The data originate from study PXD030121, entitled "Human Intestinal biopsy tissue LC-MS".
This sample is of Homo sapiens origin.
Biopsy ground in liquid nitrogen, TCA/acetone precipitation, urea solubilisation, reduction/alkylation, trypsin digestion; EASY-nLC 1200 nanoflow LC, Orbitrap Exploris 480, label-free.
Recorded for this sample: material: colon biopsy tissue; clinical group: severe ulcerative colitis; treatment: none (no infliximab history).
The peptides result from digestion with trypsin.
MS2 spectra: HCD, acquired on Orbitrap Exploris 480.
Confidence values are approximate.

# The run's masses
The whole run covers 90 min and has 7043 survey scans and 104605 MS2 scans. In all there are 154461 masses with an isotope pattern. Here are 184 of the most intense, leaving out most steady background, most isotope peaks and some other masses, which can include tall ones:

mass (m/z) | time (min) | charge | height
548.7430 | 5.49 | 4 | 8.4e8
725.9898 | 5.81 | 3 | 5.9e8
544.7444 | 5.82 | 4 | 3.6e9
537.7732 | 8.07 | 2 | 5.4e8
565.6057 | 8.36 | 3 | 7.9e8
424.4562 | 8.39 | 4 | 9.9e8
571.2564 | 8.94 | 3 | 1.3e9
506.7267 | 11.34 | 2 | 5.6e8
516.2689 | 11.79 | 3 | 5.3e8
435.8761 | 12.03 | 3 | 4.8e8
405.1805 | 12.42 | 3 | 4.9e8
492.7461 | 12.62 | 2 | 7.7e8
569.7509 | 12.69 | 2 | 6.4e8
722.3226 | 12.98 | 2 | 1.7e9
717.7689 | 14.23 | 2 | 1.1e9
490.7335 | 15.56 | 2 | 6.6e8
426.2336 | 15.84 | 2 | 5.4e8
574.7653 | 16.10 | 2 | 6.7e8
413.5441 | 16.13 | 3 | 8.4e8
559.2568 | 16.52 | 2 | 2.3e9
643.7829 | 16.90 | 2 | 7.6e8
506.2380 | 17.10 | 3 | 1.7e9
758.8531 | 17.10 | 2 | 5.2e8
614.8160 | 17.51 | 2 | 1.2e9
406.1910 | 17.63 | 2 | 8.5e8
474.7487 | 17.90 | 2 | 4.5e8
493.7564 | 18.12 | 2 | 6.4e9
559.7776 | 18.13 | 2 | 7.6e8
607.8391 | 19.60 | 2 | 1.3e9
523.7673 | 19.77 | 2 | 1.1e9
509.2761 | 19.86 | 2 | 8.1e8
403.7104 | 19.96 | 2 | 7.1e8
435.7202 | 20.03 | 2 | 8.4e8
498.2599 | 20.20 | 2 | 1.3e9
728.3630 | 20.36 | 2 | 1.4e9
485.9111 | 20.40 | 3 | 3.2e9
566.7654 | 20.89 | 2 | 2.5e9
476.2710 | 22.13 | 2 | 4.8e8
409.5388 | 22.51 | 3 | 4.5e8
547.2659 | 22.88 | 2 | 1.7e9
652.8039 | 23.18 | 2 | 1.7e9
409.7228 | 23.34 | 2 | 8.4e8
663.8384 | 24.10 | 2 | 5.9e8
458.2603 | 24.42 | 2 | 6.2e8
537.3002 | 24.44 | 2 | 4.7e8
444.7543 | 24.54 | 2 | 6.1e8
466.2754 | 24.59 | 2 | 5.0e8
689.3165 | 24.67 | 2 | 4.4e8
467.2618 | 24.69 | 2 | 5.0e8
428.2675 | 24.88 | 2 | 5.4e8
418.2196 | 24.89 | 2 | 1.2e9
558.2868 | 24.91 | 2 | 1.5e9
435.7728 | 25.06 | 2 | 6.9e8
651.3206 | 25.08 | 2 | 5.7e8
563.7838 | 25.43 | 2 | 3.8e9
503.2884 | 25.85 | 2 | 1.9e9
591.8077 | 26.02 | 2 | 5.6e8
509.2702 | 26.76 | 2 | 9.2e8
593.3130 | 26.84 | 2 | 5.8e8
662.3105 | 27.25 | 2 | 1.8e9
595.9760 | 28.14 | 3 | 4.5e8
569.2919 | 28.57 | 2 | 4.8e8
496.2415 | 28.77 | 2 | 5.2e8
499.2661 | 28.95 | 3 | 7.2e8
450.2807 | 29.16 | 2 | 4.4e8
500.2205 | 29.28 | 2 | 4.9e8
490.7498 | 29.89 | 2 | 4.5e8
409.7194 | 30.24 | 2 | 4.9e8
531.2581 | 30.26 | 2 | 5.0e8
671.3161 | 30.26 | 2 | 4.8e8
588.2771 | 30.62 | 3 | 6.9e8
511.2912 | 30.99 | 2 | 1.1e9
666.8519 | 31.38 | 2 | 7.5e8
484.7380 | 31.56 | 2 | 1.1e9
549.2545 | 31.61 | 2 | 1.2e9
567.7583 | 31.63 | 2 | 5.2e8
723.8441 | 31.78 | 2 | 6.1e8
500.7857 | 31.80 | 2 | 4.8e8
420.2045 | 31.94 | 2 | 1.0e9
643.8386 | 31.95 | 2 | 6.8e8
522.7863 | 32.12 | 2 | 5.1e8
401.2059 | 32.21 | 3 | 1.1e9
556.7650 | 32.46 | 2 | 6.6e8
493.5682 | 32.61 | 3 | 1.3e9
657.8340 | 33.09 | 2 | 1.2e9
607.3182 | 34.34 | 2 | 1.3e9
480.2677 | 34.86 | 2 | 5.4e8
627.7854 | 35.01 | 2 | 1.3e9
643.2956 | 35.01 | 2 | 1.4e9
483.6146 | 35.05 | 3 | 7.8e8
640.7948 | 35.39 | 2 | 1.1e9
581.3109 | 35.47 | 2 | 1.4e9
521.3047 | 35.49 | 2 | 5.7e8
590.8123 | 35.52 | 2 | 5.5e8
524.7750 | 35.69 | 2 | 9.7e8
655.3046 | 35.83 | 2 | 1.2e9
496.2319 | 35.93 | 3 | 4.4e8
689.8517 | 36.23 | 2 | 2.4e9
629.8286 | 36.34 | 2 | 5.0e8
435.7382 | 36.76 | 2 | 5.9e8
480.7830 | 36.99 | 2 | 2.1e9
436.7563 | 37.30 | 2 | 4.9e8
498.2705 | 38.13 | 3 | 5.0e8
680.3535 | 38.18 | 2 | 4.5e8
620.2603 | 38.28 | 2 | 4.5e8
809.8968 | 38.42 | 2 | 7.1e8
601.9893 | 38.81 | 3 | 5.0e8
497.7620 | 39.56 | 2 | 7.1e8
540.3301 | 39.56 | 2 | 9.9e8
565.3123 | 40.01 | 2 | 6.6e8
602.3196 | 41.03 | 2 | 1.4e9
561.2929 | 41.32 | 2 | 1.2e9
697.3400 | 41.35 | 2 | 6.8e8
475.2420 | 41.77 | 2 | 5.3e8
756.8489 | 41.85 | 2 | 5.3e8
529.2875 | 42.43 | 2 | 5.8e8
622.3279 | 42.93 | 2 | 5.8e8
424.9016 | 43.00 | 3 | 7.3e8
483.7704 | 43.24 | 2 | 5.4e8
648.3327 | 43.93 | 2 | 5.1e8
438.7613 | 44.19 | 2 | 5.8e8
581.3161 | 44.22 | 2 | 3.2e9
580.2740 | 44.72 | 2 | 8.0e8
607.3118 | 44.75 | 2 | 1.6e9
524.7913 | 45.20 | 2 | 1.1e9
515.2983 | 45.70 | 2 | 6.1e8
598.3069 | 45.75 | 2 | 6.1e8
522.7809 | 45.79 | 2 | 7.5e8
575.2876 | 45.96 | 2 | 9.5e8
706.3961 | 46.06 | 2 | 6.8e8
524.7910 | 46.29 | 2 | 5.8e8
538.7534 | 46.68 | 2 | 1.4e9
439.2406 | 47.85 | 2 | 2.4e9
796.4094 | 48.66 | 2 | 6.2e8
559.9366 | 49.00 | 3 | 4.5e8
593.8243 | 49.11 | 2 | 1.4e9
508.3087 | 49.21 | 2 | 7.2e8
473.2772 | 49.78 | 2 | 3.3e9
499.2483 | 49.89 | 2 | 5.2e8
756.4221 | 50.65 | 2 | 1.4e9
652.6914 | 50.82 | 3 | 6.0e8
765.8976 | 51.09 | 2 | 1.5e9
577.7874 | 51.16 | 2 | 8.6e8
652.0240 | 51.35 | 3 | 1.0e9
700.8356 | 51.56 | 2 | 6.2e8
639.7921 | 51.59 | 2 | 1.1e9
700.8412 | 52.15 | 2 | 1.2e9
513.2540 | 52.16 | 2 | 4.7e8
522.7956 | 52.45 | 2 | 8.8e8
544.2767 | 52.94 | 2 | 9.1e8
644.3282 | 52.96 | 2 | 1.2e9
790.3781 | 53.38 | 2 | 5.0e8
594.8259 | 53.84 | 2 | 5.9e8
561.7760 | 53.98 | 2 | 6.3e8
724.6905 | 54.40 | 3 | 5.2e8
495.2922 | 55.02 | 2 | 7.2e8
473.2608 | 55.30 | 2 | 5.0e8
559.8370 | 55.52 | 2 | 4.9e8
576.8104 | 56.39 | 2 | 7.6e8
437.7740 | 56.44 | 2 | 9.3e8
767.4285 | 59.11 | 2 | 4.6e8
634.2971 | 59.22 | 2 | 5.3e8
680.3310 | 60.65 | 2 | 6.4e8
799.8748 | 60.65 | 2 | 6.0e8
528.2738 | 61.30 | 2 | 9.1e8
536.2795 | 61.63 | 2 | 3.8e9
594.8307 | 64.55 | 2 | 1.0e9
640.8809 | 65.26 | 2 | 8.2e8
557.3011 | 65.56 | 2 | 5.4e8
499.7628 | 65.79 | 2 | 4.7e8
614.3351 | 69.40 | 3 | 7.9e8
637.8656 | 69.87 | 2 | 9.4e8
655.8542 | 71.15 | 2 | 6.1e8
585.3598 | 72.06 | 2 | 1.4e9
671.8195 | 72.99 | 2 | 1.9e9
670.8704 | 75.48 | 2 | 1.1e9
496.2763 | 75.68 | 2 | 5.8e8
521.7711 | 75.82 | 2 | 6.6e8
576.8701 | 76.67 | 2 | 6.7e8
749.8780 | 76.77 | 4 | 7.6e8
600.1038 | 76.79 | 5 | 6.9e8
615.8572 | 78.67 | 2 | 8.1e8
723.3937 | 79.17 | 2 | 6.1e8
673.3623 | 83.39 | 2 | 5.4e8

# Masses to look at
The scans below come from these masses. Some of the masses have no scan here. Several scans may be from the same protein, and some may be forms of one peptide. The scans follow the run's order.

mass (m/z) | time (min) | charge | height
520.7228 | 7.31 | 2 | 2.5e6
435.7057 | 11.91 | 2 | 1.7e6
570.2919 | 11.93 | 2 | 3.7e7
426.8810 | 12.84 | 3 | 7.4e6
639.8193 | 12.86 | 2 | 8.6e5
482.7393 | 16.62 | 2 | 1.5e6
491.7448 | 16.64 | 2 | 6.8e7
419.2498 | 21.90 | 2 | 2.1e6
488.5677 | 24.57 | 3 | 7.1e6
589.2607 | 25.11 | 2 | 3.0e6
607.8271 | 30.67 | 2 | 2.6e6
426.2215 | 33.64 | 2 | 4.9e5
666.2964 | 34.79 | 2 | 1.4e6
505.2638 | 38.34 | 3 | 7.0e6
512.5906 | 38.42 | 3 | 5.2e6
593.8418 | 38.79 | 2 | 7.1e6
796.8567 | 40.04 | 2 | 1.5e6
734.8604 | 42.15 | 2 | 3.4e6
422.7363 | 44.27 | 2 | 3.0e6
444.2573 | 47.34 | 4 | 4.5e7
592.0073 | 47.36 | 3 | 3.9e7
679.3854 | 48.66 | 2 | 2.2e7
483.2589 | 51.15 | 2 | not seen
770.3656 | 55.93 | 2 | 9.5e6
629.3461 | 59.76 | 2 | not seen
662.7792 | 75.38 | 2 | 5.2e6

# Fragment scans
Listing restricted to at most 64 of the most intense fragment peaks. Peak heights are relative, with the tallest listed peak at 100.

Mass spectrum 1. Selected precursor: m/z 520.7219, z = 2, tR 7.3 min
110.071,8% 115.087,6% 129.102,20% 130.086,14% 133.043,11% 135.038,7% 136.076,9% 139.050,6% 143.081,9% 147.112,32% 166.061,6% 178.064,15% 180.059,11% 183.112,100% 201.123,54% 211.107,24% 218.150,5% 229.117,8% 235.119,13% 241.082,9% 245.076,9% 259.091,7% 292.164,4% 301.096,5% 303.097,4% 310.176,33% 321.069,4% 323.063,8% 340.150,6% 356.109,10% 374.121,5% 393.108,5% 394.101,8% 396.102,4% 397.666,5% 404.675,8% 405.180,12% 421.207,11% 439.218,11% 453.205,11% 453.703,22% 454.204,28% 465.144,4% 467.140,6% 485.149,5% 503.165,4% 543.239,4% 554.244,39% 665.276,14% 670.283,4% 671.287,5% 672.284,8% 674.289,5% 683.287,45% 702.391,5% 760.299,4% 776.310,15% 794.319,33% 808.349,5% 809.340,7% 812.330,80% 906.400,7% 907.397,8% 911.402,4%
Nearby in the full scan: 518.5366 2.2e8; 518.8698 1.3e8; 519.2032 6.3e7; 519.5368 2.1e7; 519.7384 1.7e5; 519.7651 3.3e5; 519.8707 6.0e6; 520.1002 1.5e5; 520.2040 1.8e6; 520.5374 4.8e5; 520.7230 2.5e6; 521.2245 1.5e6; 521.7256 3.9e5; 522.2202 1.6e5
Marked peaks: 147.11 [y1 +K], 310.18 [y2 +Y], 439.22 [y3 +E], 554.24 [y4 +D], 683.29 [y5 +E], 812.33 [y6 +E], 911.40 [y7 +V], 229.12 [b2 +EV], 129.10 [y1-H2O], 130.09 [y1-NH3], 292.16 [y2-H2O], 421.21 [y3-H2O], 665.28 [y5-H2O], 794.32 [y6-H2O], 397.67 [y6-H2O^2], 211.11 [b2-H2O], 340.15 [b3-H2O], 201.12 [a2], 241.08 [int(EE-H2O)], 245.08 [int(ED)], 259.09 [int(EE)], 356.11 [int(EED-H2O)], 374.12 [int(EED)], 503.17 [int(EEDE)], 136.08 [imm(Y)]
Assignment: EVEEDEYK
Certainty: 99%

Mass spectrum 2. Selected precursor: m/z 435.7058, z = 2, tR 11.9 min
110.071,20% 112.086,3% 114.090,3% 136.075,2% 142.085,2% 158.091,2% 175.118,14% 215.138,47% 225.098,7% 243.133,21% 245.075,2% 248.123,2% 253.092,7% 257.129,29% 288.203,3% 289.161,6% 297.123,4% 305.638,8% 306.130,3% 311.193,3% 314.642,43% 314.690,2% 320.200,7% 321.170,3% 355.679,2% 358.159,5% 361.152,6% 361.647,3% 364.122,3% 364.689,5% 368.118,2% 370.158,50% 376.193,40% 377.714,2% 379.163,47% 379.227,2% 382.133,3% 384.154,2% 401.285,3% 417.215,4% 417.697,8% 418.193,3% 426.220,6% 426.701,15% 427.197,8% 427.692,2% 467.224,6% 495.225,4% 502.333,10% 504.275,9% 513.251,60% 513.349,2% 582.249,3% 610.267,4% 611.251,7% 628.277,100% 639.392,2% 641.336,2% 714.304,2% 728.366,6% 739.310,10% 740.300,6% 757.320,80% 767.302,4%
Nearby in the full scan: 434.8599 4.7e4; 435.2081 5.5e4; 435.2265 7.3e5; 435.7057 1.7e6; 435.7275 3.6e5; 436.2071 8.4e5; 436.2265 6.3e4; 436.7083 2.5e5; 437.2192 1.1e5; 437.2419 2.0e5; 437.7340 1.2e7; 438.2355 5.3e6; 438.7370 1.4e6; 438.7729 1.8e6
Marked peaks: 175.12 [y1 +R], 289.16 [y2 +N], 376.19 [y3 +S], 513.25 [y4 +H], 257.13 [y4^2], 628.28 [y5 +D], 314.64 [y5^2], 757.32 [y6 +E], 379.16 [y6^2], 243.13 [b2 +IE], 358.16 [b3 +D], 582.25 [b5 +HS], 158.09 [y1-NH3], 248.12 [y4-H2O^2], 610.27 [y5-H2O], 611.25 [y5-NH3], 305.64 [y5-H2O^2], 306.13 [y5-NH3^2], 739.31 [y6-H2O], 740.30 [y6-NH3], 370.16 [y6-H2O^2], 215.14 [a2], 426.70 [p-H2O^2], 225.10 [int(HS)], 245.08 [int(ED)], 253.09 [int(DH)], 364.12 [int(EDH-H2O)], 382.13 [int(EDH)], 110.07 [imm(H)], 112.09 [imm(R-NH3)]
Assignment: IEDHSNR
Certainty: 99%

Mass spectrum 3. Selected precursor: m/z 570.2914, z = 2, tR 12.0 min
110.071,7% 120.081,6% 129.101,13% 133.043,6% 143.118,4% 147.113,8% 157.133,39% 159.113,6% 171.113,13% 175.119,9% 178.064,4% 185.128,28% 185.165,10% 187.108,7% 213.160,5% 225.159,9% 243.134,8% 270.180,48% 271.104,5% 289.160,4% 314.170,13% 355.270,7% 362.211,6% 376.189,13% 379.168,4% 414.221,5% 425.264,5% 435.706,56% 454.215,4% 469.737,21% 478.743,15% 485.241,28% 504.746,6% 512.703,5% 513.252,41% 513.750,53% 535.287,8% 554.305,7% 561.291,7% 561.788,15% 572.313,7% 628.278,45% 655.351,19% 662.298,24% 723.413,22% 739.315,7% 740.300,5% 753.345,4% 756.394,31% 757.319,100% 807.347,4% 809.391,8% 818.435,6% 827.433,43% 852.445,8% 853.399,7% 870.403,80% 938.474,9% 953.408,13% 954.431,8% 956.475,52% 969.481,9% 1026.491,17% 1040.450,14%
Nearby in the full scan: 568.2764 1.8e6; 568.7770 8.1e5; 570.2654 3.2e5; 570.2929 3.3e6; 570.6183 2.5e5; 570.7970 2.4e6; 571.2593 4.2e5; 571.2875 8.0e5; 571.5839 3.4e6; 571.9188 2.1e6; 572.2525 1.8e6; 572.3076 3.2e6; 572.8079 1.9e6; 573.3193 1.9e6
Compared with scan 2, the neutral mass is about 269.17 Da heavier. The two peak together, so the shorter may have broken off the longer in the ion source. Recurring here: scan 2's y1, y2, y3, y4, y5, y6 and y6^2.
Marked peaks: 175.12 [y1 +R], 289.16 [y2 +N], 376.19 [y3 +S], 513.25 [y4 +H], 628.28 [y5 +D], 757.32 [y6 +E], 379.17 [y6^2], 870.40 [y7 +I], 435.71 [y7^2], 969.48 [y8 +V], 485.24 [y8^2], 1026.49 [y9 +G], 513.75 [y9^2], 171.11 [b2 +LG], 270.18 [b3 +V], 739.32 [y6-H2O], 740.30 [y6-NH3], 504.75 [y9-H2O^2], 143.12 [a2], 561.29 [p-H2O^2], 185.17 [int(VI-CO)], 213.16 [int(VI)], 243.13 [int(IE)], 110.07 [imm(H)]
Assignment: LGVIEDHSNR
Certainty: 99%
Probable second peptide in the scan: ALEATTEHIR [z=2] - 185.13 [b2], 314.17 [b3], 425.26 [y3], 554.31 [y4], 655.35 [y5], 756.39 [y6], 827.43 [y7], 853.40 [b8], 956.48 [y8]

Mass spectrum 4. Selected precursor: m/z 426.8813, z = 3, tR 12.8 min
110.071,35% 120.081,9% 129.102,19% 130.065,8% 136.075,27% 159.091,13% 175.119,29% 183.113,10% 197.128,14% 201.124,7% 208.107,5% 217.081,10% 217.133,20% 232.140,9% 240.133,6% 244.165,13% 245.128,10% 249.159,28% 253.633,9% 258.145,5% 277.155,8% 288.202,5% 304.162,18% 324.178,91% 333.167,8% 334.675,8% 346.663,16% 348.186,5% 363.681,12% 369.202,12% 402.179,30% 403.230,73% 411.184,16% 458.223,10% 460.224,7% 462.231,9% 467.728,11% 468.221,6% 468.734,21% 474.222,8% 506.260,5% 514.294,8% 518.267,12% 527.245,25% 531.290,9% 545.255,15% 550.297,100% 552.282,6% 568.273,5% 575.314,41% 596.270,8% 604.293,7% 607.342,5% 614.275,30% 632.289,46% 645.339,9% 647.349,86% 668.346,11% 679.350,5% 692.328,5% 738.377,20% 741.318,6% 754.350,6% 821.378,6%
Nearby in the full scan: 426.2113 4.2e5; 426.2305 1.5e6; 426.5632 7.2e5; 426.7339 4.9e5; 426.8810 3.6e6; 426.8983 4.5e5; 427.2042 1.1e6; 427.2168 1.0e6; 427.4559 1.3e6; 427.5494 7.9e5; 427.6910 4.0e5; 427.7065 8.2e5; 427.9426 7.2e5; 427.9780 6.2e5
Marked peaks: 175.12 [y1 +R], 304.16 [y2 +E], 403.23 [y3 +V], 550.30 [y4 +F], 647.35 [y5 +P], 324.18 [y5^2], 258.15 [b2 +KE], 458.22 [b4 +AE], 545.26 [b5 +S], 632.29 [b6 +S], 240.13 [b2-H2O], 527.25 [b5-H2O], 614.28 [b6-H2O], 604.29 [a6], 217.08 [int(ES)], 217.13 [int(PF-CO)], 245.13 [int(PF)], 120.08 [imm(F)]
Assignment: KEAESSPFVER
Certainty: 99%

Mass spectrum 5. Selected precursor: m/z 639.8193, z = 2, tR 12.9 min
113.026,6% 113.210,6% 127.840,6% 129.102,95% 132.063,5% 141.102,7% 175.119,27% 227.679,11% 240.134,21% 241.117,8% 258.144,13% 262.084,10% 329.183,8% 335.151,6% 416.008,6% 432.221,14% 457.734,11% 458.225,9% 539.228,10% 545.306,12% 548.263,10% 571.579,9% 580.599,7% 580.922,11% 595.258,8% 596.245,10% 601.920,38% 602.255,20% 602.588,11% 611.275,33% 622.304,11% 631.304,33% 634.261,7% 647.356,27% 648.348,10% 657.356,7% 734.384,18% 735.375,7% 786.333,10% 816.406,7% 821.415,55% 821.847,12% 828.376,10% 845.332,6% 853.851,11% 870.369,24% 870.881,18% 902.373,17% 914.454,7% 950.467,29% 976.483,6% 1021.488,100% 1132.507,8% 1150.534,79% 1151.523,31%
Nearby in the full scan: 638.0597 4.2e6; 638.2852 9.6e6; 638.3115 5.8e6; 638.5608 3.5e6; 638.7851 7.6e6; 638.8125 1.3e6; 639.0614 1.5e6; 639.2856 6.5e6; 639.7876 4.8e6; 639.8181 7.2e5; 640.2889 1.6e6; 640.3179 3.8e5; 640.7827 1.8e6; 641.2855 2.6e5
Same neutral mass as scan 4, at another charge and at about the same time. Recurring here: scan 4's b2, b4, y1 and y5.
Marked peaks: 175.12 [y1 +R], 647.36 [y5], 734.38 [y6 +S], 821.42 [y7 +S], 950.47 [y8 +E], 1021.49 [y9 +A], 1150.53 [y10 +E], 258.14 [b2 +KE], 329.18 [b3 +A], 458.23 [b4 +E], 1132.51 [y10-H2O], 240.13 [b2-H2O], 241.12 [b2-NH3], 631.30 [p-NH3^2]
Assignment: KEAESSPFVER
Certainty: 99%

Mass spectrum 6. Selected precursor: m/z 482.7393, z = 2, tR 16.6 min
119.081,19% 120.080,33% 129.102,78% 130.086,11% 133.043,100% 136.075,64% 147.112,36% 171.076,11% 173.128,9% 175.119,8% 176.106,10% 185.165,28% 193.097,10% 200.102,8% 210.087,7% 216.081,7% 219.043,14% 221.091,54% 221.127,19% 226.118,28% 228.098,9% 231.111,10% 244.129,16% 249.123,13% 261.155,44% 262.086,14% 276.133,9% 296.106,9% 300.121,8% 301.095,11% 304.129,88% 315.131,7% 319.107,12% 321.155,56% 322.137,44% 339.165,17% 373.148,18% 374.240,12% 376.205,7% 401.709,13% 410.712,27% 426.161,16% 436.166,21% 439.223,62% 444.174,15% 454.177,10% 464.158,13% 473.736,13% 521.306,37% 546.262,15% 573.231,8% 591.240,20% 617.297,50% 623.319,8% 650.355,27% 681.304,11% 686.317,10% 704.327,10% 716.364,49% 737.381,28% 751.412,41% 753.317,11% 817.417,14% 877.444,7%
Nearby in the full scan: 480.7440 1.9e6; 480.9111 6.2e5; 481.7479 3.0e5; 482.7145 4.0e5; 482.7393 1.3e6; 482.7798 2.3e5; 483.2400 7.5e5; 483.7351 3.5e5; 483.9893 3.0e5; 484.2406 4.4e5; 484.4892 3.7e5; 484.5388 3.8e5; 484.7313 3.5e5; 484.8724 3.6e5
Marked peaks: 147.11 [y1 +K], 261.16 [y2 +N], 374.24 [y3 +L], 521.31 [y4 +F], 650.36 [y5 +E], 737.38 [y6 +S], 410.71 [y7^2 +T(-h2o)], 877.44 [y8 +G], 439.22 [y8^2], 228.10 [b3 +SGT(-h2o)], 315.13 [b4 +S], 444.17 [b5 +E], 591.24 [b6 +F], 704.33 [b7 +L], 129.10 [y1-H2O], 130.09 [y1-NH3], 244.13 [y2-NH3], 401.71 [y7-H2O^2], 210.09 [b3-H2O], 426.16 [b5-H2O], 573.23 [b6-H2O], 686.32 [b7-H2O], 200.10 [a3], 473.74 [p-H2O^2], 300.12 [int(T(-h2o)SE)], 120.08 [imm(F)]
Assignment: SGT(-h2o)SEFLNK
Certainty: 80%
Alternative assignments: S(-h2o)GTSEFLNK (confidence 5%)

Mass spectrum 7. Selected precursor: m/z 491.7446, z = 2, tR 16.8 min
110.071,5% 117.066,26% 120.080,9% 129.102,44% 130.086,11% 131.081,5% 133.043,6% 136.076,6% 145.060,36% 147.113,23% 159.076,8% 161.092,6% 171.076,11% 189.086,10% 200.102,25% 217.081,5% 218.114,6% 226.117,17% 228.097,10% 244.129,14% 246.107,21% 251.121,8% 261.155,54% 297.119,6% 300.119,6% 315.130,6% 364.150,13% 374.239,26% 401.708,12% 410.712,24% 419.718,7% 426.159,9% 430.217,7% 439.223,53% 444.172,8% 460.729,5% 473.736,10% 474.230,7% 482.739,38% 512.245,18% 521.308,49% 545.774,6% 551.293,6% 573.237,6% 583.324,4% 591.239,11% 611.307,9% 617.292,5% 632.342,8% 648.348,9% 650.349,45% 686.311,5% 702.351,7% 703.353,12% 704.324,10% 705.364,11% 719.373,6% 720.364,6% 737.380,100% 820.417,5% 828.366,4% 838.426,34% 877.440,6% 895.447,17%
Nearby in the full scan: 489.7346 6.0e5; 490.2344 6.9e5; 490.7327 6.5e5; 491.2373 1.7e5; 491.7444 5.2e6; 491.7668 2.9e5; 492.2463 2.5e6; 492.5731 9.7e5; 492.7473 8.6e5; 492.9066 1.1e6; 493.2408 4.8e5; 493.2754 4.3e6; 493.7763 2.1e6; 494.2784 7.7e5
Marked peaks: 147.11 [y1 +K], 261.16 [y2 +N], 374.24 [y3 +L], 521.31 [y4 +F], 650.35 [y5 +E], 737.38 [y6 +S], 838.43 [y7 +T], 419.72 [y7^2], 895.45 [y8 +G], 145.06 [b2 +SG], 246.11 [b3 +T], 129.10 [y1-H2O], 130.09 [y1-NH3], 244.13 [y2-NH3], 632.34 [y5-H2O], 719.37 [y6-H2O], 820.42 [y7-H2O], 410.71 [y7-H2O^2], 877.44 [y8-H2O], 439.22 [y8-H2O^2], 228.10 [b3-H2O], 315.13 [b4-H2O], 444.17 [b5-H2O], 591.24 [b6-H2O], 704.32 [b7-H2O], 117.07 [a2], 218.11 [a3], 482.74 [p-H2O^2], 131.08 [int(GT-CO)], 159.08 [int(GT)], 161.09 [int(TS-CO)], 171.08 [int(TS-H2O)], 189.09 [int(TS)], 217.08 [int(SE)], 364.15 [int(SEF)], 120.08 [imm(F)]
Assignment: SGTSEFLNK
Certainty: 99%

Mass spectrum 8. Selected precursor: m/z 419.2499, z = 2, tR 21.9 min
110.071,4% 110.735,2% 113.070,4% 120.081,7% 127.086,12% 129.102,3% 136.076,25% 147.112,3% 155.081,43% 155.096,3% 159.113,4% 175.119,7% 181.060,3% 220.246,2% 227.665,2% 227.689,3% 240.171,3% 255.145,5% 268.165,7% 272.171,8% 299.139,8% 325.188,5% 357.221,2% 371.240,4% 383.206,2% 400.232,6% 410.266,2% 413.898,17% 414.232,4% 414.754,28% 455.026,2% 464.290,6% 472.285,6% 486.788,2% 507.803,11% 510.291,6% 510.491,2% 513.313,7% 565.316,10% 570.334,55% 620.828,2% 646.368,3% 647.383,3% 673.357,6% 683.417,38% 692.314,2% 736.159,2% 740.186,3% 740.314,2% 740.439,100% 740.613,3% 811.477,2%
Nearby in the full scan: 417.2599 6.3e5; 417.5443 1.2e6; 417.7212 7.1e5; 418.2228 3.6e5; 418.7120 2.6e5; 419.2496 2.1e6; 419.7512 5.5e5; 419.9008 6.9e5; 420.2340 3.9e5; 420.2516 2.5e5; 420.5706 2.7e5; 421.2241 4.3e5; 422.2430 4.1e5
Marked peaks: 175.12 [y1 +R], 272.17 [y2 +P], 400.23 [y3 +Q], 513.31 [y4 +L], 570.33 [y5 +G], 683.42 [y6 +L], 740.44 [y7 +G], 155.08 [b2 +PG], 268.17 [b3 +L], 325.19 [b4 +G], 255.15 [y2-NH3], 383.21 [y3-NH3], 127.09 [a2], 240.17 [a3]
Assignment: PGLGLQPR
Certainty: 99%

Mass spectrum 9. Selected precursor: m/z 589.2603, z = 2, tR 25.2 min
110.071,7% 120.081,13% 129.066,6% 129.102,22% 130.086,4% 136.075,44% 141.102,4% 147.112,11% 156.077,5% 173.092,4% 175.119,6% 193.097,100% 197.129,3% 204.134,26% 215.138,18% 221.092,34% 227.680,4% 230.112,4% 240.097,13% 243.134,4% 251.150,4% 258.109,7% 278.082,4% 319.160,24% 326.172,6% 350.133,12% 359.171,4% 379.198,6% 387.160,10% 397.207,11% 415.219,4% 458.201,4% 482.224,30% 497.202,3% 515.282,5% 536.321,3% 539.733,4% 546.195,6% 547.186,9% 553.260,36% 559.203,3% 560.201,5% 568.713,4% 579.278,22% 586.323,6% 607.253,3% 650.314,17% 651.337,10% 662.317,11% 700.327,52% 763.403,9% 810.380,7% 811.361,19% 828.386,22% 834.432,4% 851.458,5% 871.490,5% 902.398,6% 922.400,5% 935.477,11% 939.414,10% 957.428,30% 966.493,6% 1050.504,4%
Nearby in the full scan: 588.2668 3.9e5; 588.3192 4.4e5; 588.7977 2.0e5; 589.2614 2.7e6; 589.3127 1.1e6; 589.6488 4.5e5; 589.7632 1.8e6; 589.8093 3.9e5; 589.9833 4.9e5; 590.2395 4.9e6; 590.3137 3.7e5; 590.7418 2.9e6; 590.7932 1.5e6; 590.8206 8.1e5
Marked peaks: 147.11 [y1 +K], 204.13 [y2 +G], 319.16 [y3 +D], 482.22 [y4 +Y], 553.26 [y5 +A], 700.33 [y6 +F], 828.39 [y7 +Q], 957.43 [y8 +E], 221.09 [b2 +GY], 350.13 [b3 +E], 129.10 [y1-H2O], 130.09 [y1-NH3], 810.38 [y7-H2O], 811.36 [y7-NH3], 939.41 [y8-H2O], 607.25 [b5-H2O], 193.10 [a2], 230.11 [int(EQ-CO)], 240.10 [int(EQ-H2O)], 258.11 [int(EQ)], 497.20 [int(FAYD)], 120.08 [imm(F)], 136.08 [imm(Y)]
Assignment: GYEQFAYDGK
Certainty: 99%
Probable second peptide in the scan: EITALAPSTM(ox)K [z=2] - 243.13 [b2], 415.22 [b4], 579.28 [y5], 650.31 [y6], 763.40 [y7], 834.43 [y8], 935.48 [y9]

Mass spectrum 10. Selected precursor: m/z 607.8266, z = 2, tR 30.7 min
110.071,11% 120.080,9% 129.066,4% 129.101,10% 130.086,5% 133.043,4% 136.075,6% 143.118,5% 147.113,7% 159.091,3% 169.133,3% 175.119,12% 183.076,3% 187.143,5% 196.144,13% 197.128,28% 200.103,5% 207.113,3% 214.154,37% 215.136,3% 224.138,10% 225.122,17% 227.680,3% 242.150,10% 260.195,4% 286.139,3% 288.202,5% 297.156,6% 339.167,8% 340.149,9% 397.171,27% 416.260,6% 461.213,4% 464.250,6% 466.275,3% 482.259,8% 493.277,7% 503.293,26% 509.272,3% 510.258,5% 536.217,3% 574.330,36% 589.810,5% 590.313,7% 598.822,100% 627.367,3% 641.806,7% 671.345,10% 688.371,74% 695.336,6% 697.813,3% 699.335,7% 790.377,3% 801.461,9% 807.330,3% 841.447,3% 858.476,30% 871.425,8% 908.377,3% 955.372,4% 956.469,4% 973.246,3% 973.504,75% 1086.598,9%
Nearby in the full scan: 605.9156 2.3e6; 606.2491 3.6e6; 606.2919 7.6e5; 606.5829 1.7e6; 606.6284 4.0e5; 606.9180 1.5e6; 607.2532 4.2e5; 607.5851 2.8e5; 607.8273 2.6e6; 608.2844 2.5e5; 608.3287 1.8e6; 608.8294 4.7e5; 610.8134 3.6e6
Marked peaks: 175.12 [y1 +R], 288.20 [y2 +I], 416.26 [y3 +Q], 503.29 [y4 +S], 574.33 [y5 +A], 688.37 [y6 +N], 801.46 [y7 +L], 858.48 [y8 +G], 973.50 [y9 +D], 1086.60 [y10 +L], 242.15 [b2 +QL], 671.35 [y6-NH3], 841.45 [y8-NH3], 956.47 [y9-NH3], 224.14 [b2-H2O], 225.12 [b2-NH3], 339.17 [b3-H2O], 340.15 [b3-NH3], 397.17 [b4-NH3], 509.27 [b5-H2O], 510.26 [b5-NH3], 695.34 [b7-NH3], 214.15 [a2], 598.82 [p-H2O^2], 286.14 [int(LDG)]
Assignment: QLDGLNASQIR
Certainty: 99%

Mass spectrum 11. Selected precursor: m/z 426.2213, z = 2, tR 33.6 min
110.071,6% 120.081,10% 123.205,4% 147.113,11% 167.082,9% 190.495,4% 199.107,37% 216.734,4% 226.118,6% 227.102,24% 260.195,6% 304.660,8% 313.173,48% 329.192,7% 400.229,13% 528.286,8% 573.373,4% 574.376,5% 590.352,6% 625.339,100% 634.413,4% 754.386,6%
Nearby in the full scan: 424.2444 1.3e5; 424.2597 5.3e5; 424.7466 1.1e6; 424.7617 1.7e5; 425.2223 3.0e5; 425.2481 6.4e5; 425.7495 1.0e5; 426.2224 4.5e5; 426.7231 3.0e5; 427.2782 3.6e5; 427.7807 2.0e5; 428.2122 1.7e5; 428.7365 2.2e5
Marked peaks: 329.19 [y3 +PGR], 400.23 [y4 +A], 528.29 [y5 +Q], 625.34 [y6 +P], 313.17 [y6^2], 754.39 [y7 +E], 227.10 [b2 +PE], 304.66 [y6-NH3^2], 199.11 [a2], 226.12 [int(PQ)]
Assignment: PEPQAPGR
Certainty: 99%

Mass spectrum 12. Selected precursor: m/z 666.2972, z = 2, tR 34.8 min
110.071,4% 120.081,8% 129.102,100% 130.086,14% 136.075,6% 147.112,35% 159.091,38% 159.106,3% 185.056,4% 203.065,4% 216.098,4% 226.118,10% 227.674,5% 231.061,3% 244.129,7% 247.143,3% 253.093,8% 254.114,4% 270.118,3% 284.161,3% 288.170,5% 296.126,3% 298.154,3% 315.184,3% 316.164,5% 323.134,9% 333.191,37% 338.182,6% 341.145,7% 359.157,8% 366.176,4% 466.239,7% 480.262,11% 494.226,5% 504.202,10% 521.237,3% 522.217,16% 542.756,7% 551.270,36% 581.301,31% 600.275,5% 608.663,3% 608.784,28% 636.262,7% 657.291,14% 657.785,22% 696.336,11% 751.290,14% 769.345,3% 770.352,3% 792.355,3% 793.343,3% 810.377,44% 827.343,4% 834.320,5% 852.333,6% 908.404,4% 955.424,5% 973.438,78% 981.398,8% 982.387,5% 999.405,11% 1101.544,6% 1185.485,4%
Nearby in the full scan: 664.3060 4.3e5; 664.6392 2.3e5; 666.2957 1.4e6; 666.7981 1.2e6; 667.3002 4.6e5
Marked peaks: 147.11 [y1 +K], 333.19 [y2 +W], 480.26 [y3 +F], 581.30 [y4 +T], 696.34 [y5 +D], 810.38 [y6 +N], 973.44 [y7 +Y], 1101.54 [y8 +K], 551.27 [y8^2], 608.78 [y9^2 +D], 231.06 [b2 +DD], 359.16 [b3 +K], 522.22 [b4 +Y], 636.26 [b5 +N], 751.29 [b6 +D], 852.33 [b7 +T], 999.41 [b8 +F], 1185.49 [b9 +W], 129.10 [y1-H2O], 130.09 [y1-NH3], 316.16 [y2-NH3], 792.36 [y6-H2O], 793.34 [y6-NH3], 955.42 [y7-H2O], 542.76 [y8-NH3^2], 600.28 [y9-NH3^2], 341.15 [b3-H2O], 504.20 [b4-H2O], 834.32 [b7-H2O], 981.40 [b8-H2O], 982.39 [b8-NH3], 203.07 [a2], 494.23 [a4], 657.29 [p-H2O^2], 657.79 [p-NH3^2], 244.13 [int(DK)], 521.24 [int(DKYN)], 120.08 [imm(F)], 136.08 [imm(Y)], 159.09 [imm(W)]
Assignment: DDKYNDTFWK
Certainty: 99%

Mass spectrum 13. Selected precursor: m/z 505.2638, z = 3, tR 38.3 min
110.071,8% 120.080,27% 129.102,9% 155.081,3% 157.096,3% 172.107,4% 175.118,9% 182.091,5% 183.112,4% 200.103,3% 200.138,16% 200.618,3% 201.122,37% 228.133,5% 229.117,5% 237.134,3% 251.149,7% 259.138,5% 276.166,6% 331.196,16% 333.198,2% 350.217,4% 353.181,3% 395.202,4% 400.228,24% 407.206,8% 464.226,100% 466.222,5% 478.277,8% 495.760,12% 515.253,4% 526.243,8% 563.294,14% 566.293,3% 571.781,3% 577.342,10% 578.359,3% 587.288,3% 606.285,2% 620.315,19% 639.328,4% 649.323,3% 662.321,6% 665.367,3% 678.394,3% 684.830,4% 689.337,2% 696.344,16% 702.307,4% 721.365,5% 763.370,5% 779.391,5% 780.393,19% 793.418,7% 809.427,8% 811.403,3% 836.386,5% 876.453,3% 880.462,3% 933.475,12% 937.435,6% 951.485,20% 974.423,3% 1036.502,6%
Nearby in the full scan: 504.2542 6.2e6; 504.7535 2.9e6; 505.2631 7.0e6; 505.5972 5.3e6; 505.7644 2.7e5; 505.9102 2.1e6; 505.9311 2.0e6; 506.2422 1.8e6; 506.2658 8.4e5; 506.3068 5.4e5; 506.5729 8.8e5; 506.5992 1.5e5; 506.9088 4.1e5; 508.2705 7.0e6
Marked peaks: 175.12 [y1 +R], 276.17 [y2 +T], 407.21 [y3 +M], 464.23 [y4 +G], 563.29 [y5 +V], 620.32 [y6 +G], 721.37 [y7 +T], 836.39 [y8 +D], 937.44 [y9 +T], 1036.50 [y10 +V], 587.29 [y11^2 +H], 228.13 [b2 +NL], 478.28 [b4 +LH], 577.34 [b5 +V], 678.39 [b6 +T], 793.42 [b7 +D], 951.49 [b9 +TG], 259.14 [y2-NH3], 876.45 [b8-H2O], 933.48 [b9-H2O], 200.14 [a2], 129.10 [int(GV-CO)], 157.10 [int(GV)], 183.11 [int(VT-H2O)], 201.12 [int(VT)], 237.13 [int(HV)], 251.15 [int(LH)], 350.22 [int(LHV)], 110.07 [imm(H)]
Assignment: NLLHVTDTGVGMTR
Certainty: 99%
Probable second peptide in the scan: QAIGLMGYR [z=2] - 200.10 [b2], 395.20 [y3], 526.24 [y4], 639.33 [y5], 696.34 [y6], 809.43 [y7], 880.46 [y8]

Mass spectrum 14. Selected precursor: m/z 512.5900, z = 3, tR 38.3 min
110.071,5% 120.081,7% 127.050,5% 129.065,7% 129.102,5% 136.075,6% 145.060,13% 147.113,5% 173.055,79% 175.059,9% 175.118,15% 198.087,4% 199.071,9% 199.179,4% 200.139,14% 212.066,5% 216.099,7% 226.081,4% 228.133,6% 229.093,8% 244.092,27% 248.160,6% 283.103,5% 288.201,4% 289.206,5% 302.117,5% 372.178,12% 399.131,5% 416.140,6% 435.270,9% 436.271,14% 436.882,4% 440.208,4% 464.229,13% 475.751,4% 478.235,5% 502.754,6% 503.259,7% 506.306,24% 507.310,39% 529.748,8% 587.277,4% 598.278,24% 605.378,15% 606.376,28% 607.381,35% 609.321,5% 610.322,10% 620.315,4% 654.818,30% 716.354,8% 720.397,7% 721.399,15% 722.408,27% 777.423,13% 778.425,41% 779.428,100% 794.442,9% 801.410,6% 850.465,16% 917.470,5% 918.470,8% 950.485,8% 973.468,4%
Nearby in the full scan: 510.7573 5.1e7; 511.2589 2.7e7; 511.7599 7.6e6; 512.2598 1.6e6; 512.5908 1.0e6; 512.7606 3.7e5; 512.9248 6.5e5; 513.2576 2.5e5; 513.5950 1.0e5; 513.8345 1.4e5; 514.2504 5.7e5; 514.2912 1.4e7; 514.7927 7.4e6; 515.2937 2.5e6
Against scan 13, this peptide measures about 21.98 Da heavier. The peaks in common include scan 13's b2, y1, y4 and y6. Moved by the same mass, divided by the ion's charge: scan 13's b9 to 973.47, y11^2 to 598.28.
Marked peaks: 175.12 [y1 +R], 464.23 [y4 +GMT], 620.32 [y6 +GV], 529.75 [y10^2], 598.28 [y11^2 +H], 654.82 [y12^2 +L], 436.88 [y12^3], 228.13 [b2 +NL], 973.47 [b9], 478.24 [b9-H2O^2], 200.14 [a2], 110.07 [imm(H)]
Assignment: NLLHVTDTGVGMTR and a sodium ion in place of a proton (+21.982 Da), position not fixed by the fragments
Certainty: 90%

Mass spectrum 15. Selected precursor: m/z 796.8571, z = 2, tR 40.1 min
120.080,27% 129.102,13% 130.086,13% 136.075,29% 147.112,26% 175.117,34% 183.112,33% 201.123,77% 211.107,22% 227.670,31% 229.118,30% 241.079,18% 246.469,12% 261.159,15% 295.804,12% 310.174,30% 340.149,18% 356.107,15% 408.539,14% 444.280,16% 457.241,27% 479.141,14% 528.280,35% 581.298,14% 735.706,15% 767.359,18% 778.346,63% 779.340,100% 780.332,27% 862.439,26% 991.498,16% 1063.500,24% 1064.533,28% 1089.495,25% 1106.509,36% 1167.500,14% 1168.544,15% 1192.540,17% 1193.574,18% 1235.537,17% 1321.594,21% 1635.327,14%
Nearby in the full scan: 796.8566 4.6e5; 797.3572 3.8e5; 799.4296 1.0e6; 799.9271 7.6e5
Against scan 1, this peptide measures about 552.27 Da heavier. Recurring here: scan 1's b2, y1 and y2. Moved by the same mass: scan 1's y4 to 1106.51 (y8 here), y5 to 1235.54 (y9 here).
Marked peaks: 147.11 [y1 +K], 310.17 [y2 +Y], 457.24 [y3 +F], 528.28 [y4 +A], 862.44 [y6 +YK(carb)], 1106.51 [y8 +DE], 1235.54 [y9 +E], 229.12 [b2 +EV], 129.10 [y1-H2O], 130.09 [y1-NH3], 1089.50 [y8-NH3], 211.11 [b2-H2O], 340.15 [b3-H2O], 201.12 [a2], 120.08 [imm(F)], 136.08 [imm(Y)]
Assignment: EVEEDEYK(carb)AFYK
Certainty: 90%

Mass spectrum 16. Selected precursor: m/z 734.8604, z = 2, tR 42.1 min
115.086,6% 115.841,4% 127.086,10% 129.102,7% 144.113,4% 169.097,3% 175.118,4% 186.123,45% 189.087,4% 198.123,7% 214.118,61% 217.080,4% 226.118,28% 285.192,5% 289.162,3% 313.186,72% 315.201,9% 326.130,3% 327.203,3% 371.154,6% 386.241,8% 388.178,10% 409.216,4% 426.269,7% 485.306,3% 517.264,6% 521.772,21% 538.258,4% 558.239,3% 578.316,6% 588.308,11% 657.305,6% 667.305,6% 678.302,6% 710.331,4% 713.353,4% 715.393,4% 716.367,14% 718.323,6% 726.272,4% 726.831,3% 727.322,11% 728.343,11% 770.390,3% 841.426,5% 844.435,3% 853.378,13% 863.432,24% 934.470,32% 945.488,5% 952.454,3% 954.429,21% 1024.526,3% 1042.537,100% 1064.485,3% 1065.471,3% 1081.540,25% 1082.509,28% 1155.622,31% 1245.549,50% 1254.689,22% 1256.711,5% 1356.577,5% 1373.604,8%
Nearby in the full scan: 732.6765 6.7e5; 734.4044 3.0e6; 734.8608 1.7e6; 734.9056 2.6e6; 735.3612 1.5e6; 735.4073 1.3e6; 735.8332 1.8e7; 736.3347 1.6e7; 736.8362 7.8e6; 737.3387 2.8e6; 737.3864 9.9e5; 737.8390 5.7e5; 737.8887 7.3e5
Marked peaks: 175.12 [y1 +R], 289.16 [y2 +N], 517.26 [y4 +EV], 588.31 [y5 +A], 716.37 [y6 +Q], 863.43 [y7 +F], 934.47 [y8 +A], 1081.54 [y9 +F], 217.08 [b2 +SE], 388.18 [b3 +K(carb)], 952.45 [b8], 371.15 [b3-NH3], 189.09 [a2]
Assignment: SEK(carb)FAFQAEVNR
Certainty: 90%

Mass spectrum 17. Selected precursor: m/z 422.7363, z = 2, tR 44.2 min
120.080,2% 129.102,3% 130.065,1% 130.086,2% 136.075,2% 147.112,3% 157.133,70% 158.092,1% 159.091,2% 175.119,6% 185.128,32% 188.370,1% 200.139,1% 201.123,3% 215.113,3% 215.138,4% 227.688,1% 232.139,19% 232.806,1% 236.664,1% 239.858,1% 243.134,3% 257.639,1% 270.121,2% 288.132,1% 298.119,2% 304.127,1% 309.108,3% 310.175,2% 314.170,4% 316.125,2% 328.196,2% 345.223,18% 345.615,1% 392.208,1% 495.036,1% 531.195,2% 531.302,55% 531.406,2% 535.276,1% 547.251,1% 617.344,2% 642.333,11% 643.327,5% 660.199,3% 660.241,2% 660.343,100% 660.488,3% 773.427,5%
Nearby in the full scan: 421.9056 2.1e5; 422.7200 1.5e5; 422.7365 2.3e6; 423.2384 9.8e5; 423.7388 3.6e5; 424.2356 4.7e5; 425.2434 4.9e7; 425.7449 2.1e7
Marked peaks: 175.12 [y1 +R], 232.14 [y2 +G], 531.30 [y4 +QK(carb)], 660.34 [y5 +E], 773.43 [y6 +L], 185.13 [b2 +AL], 314.17 [b3 +E], 158.09 [y1-NH3], 215.11 [y2-NH3], 257.64 [y4-NH3^2], 642.33 [y5-H2O], 643.33 [y5-NH3], 157.13 [a2], 215.14 [int(LE-CO)], 243.13 [int(LE)]
Assignment: ALEQK(carb)GR
Certainty: 85%
Alternative assignments: something unlisted (confidence 15%)

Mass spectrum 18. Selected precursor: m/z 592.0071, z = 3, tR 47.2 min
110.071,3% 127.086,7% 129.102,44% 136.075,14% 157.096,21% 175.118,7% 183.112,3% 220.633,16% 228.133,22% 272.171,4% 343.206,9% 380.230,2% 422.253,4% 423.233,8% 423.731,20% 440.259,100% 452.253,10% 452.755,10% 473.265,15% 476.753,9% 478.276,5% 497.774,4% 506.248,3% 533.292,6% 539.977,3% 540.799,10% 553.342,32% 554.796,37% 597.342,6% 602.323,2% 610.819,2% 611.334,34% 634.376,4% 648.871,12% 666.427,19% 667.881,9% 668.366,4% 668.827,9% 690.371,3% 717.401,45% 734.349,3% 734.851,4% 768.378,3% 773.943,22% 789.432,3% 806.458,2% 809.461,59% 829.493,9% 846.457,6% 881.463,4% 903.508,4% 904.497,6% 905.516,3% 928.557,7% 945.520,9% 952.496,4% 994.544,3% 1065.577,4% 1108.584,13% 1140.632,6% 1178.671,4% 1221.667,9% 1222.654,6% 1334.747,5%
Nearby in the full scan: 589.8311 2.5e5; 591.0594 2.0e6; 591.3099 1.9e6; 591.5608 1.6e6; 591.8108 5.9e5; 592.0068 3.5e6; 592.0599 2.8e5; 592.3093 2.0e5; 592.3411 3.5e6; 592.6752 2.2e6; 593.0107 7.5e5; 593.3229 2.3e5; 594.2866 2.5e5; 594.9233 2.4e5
Marked peaks: 175.12 [y1 +R], 343.21 [y3 +PA], 440.26 [y4 +P], 220.63 [y4^2], 553.34 [y5 +L], 666.43 [y6 +L], 829.49 [y7 +Y], 928.56 [y8 +V], 1140.63 [y10 +PD], 648.87 [y11^2 +R], 717.40 [y12^2 +H], 773.94 [y13^2 +L], 809.46 [y14^2 +A], 539.98 [y14^3], 157.10 [b2 +GV], 228.13 [b3 +A], 478.28 [b5 +LH], 634.38 [b6 +R], 846.46 [b8 +PD], 423.73 [b8^2], 945.52 [b9 +V], 473.27 [b9^2], 1108.58 [b10 +Y], 554.80 [b10^2], 1221.67 [b11 +L], 611.33 [b11^2], 1334.75 [b12 +L], 667.88 [b12^2], 422.25 [y4-H2O], 423.23 [y4-NH3], 129.10 [a2], 506.25 [int(HRPD)], 110.07 [imm(H)], 136.08 [imm(Y)]
Assignment: GVALHRPDVYLLPPAR
Certainty: 99%

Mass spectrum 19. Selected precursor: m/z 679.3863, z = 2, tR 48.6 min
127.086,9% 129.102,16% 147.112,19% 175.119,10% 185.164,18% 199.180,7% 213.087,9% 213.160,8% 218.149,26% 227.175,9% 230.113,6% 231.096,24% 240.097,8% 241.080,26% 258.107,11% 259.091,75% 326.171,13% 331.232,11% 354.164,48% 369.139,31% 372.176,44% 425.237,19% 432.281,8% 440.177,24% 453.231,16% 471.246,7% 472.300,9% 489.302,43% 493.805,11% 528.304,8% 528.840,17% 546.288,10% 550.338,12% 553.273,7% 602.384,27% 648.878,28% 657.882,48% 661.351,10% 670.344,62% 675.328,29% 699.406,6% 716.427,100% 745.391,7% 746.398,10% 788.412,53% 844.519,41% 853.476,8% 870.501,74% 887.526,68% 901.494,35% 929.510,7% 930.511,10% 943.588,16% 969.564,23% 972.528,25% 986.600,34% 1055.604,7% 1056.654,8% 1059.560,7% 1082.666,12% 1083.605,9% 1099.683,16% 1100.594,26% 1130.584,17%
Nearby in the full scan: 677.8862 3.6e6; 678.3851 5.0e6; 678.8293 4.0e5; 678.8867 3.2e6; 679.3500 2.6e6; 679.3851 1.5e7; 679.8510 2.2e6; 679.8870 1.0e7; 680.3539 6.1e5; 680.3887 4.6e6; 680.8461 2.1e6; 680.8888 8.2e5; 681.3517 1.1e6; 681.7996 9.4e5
Marked peaks: 147.11 [y1 +K], 218.15 [y2 +A], 331.23 [y3 +I], 432.28 [y4 +T], 489.30 [y5 +G], 602.38 [y6 +L], 716.43 [y7 +N], 887.53 [y8 +K(carb)], 986.60 [y9 +V], 493.81 [y9^2], 1099.68 [y10 +L], 550.34 [y10^2], 259.09 [b2 +EE], 372.18 [b3 +L], 471.25 [b4 +V], 129.10 [y1-H2O], 699.41 [y7-NH3], 870.50 [y8-NH3], 969.56 [y9-NH3], 1082.67 [y10-NH3], 241.08 [b2-H2O], 354.16 [b3-H2O], 453.23 [b4-H2O], 231.10 [a2], 185.16 [int(LV-CO)], 213.16 [int(LV)]
Assignment: EELVK(carb)NLGTIAK
Certainty: 90%

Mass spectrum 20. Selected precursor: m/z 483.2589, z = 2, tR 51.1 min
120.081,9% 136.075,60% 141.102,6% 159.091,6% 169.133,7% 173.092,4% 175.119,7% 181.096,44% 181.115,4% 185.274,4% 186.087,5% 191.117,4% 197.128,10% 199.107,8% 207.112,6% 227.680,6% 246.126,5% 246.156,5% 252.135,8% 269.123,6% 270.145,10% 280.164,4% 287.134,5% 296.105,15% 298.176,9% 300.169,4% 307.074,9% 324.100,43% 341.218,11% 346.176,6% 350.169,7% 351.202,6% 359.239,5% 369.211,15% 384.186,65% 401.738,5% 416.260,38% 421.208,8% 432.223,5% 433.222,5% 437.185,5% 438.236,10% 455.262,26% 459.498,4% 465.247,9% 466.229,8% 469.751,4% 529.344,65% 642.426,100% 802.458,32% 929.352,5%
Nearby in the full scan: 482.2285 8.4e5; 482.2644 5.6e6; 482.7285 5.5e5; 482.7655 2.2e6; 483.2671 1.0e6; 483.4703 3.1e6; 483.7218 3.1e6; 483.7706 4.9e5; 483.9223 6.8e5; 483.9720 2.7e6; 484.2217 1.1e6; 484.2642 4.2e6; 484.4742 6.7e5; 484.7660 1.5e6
Marked peaks: 175.12 [y1 +R], 246.16 [y2 +A], 359.24 [y3 +L], 416.26 [y4 +G], 529.34 [y5 +L], 642.43 [y6 +I], 802.46 [y7 +C(cam)], 401.74 [y7^2], 324.10 [b2 +YC(cam)], 437.19 [b3 +I], 296.11 [a2], 136.08 [imm(Y)]
Assignment: YC(cam)ILGLAR
Certainty: 90%

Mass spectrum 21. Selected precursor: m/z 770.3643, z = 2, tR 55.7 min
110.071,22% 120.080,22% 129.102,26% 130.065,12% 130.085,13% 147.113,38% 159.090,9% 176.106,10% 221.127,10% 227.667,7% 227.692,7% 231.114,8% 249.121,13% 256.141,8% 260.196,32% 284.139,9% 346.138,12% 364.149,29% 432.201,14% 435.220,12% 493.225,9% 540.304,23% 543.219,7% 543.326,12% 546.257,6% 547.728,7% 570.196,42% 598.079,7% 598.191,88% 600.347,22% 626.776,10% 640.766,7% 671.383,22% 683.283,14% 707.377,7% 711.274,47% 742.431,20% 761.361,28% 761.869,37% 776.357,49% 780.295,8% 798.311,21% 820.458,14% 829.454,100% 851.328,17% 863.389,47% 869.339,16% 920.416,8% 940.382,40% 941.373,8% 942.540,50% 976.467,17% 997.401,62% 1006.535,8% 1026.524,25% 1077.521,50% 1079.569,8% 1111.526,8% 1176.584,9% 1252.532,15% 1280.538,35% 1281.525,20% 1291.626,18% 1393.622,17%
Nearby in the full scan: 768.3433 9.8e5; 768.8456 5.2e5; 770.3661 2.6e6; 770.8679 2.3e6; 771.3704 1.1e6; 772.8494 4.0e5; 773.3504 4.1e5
Marked peaks: 147.11 [y1 +K], 493.23 [y5], 776.36 [y7 +PW], 863.39 [y8 +S], 432.20 [y8^2], 976.47 [y9 +L], 1077.52 [y10 +T], 1176.58 [y11 +V], 1291.63 [y12 +D], 249.12 [b2 +FT], 364.15 [b3 +D], 1393.62 [b13], 129.10 [y1-H2O], 130.09 [y1-NH3], 231.11 [b2-H2O], 346.14 [b3-H2O], 546.26 [b5-H2O], 221.13 [a2], 761.36 [p-H2O^2], 761.87 [p-NH3^2], 543.22 [int(PWSGD)], 120.08 [imm(F)], 159.09 [imm(W)]
Assignment: FTDVTLSPWSGDSK
Certainty: 99%

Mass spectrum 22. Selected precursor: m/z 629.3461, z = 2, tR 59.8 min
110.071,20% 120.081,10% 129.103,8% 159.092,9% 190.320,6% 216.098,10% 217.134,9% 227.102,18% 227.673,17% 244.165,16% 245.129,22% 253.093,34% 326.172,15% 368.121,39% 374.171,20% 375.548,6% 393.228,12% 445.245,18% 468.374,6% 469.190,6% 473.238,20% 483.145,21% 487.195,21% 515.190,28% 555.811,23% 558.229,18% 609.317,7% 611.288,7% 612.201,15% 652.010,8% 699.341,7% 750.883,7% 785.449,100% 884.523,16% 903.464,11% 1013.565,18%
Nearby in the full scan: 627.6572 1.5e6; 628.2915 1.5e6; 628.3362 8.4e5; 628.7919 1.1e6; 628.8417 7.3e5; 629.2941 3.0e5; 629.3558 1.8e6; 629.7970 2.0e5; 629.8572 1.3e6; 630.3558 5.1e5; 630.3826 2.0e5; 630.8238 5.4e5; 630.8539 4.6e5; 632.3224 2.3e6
Marked peaks: 785.45 [y7], 393.23 [y7^2], 884.52 [y8 +V], 1013.57 [y9 +E], 555.81 [y10^2 +P], 245.13 [b2 +FP], 374.17 [b3 +E], 473.24 [b4 +V], 699.34 [b6 +PE], 217.13 [a2], 445.25 [a4], 227.10 [int(PE)], 326.17 [int(PEV)], 120.08 [imm(F)]
Assignment: FPEVPEVVVSR
Certainty: 98%

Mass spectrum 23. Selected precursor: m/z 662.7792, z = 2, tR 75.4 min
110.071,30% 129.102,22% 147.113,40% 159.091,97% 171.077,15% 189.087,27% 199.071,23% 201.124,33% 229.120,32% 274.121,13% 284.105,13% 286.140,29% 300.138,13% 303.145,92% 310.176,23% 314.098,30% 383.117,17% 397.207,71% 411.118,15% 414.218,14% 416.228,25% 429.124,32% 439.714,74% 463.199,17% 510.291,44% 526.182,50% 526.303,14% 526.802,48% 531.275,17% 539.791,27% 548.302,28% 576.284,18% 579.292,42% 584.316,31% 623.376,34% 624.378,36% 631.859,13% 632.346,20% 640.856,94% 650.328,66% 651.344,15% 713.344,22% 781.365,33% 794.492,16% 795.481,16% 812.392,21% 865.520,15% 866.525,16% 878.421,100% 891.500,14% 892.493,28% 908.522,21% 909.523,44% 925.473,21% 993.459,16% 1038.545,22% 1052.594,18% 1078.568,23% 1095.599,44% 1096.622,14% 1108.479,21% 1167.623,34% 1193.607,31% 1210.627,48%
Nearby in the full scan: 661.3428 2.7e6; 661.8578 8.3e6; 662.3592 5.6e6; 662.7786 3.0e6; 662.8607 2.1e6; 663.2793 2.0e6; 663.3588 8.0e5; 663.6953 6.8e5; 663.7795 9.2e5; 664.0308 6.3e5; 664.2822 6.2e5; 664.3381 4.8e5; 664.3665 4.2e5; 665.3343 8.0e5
Marked peaks: 303.15 [y2 +HF], 416.23 [y3 +I], 579.29 [y4 +Y], 650.33 [y5 +A], 781.37 [y6 +M], 878.42 [y7 +P], 439.71 [y7^2], 1108.48 [y9 +DD], 199.07 [b2-H2O], 314.10 [b3-H2O], 429.12 [b4-H2O], 526.18 [b5-H2O], 189.09 [a2], 300.14 [int(PMA)], 463.20 [int(PMAY)], 576.28 [int(PMAYI)], 713.34 [int(PMAYIH)], 110.07 [imm(H)]
Assignment: ESDDPMAYIHF
Certainty: 99%

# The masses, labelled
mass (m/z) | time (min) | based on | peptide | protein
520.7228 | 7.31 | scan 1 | EVEEDEYK | HSP90B1
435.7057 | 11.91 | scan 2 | IEDHSNR | HSP90B1 (or a close relative)
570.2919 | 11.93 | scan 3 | LGVIEDHSNR | HSP90B1 (or a close relative)
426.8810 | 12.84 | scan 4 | KEAESSPFVER | HSP90B1
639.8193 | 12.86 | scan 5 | KEAESSPFVER | HSP90B1
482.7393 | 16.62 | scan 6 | SGT(-h2o)SEFLNK (site uncertain) | HSP90B1
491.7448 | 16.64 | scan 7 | SGTSEFLNK | HSP90B1
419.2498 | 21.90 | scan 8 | PGLGLQPR | LRRC25
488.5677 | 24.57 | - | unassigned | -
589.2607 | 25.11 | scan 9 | GYEQFAYDGK | HLA-E
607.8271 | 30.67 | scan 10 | QLDGLNASQIR | HSP90B1
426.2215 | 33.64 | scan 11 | PEPQAPGR | IGHM (or a close relative)
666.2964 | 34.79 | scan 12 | DDKYNDTFWK | HSP90B1
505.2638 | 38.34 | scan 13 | NLLHVTDTGVGMTR | HSP90B1
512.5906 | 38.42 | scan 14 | NLLHVTDTGVGMTR with a sodium ion in place of a proton (+21.982 Da); the site is not settled | HSP90B1
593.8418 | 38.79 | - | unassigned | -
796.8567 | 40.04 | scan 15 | EVEEDEYK(carb)AFYK | HSP90B1
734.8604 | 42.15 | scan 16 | SEK(carb)FAFQAEVNR | HSP90B1
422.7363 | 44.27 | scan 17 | ALEQK(carb)GR | MAP1A
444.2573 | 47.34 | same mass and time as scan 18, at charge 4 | GVALHRPDVYLLPPAR | IGHM (or a close relative)
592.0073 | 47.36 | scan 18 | GVALHRPDVYLLPPAR | IGHM (or a close relative)
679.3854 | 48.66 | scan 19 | EELVK(carb)NLGTIAK | HSP90B1
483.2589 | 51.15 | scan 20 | YC(cam)ILGLAR | GRAMD1A
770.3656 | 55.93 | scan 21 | FTDVTLSPWSGDSK | GRAMD1A
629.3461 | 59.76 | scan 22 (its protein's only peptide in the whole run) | FPEVPEVVVSR | TAB2 (rests on one peptide)
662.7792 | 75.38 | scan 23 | ESDDPMAYIHF | HSP90B1

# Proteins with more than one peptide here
- Scans 1, 2, 3, 4, 5, 6, 7, 10, 12, 13, 14, 15, 16, 19 and 23: 12 peptides of Endoplasmin (HSP90B1, P14625). These scans cover residues 57-67, 73-84, 143-177, 349-360, 365-375, 477-486, 494-503 and 547-557 of its 803 residues. 2 of the peptides could also come from a close relative.
- Scans 11 and 18: 2 peptides of Immunoglobulin heavy constant mu (IGHM, P01871). These scans cover residues 323-338 and 384-391 of its 474 residues. Each could also come from a close relative.
- Scans 20 and 21: 2 peptides of Protein Aster-A (GRAMD1A, Q96CP6). These scans cover residues 403-416 and 479-486 of its 724 residues.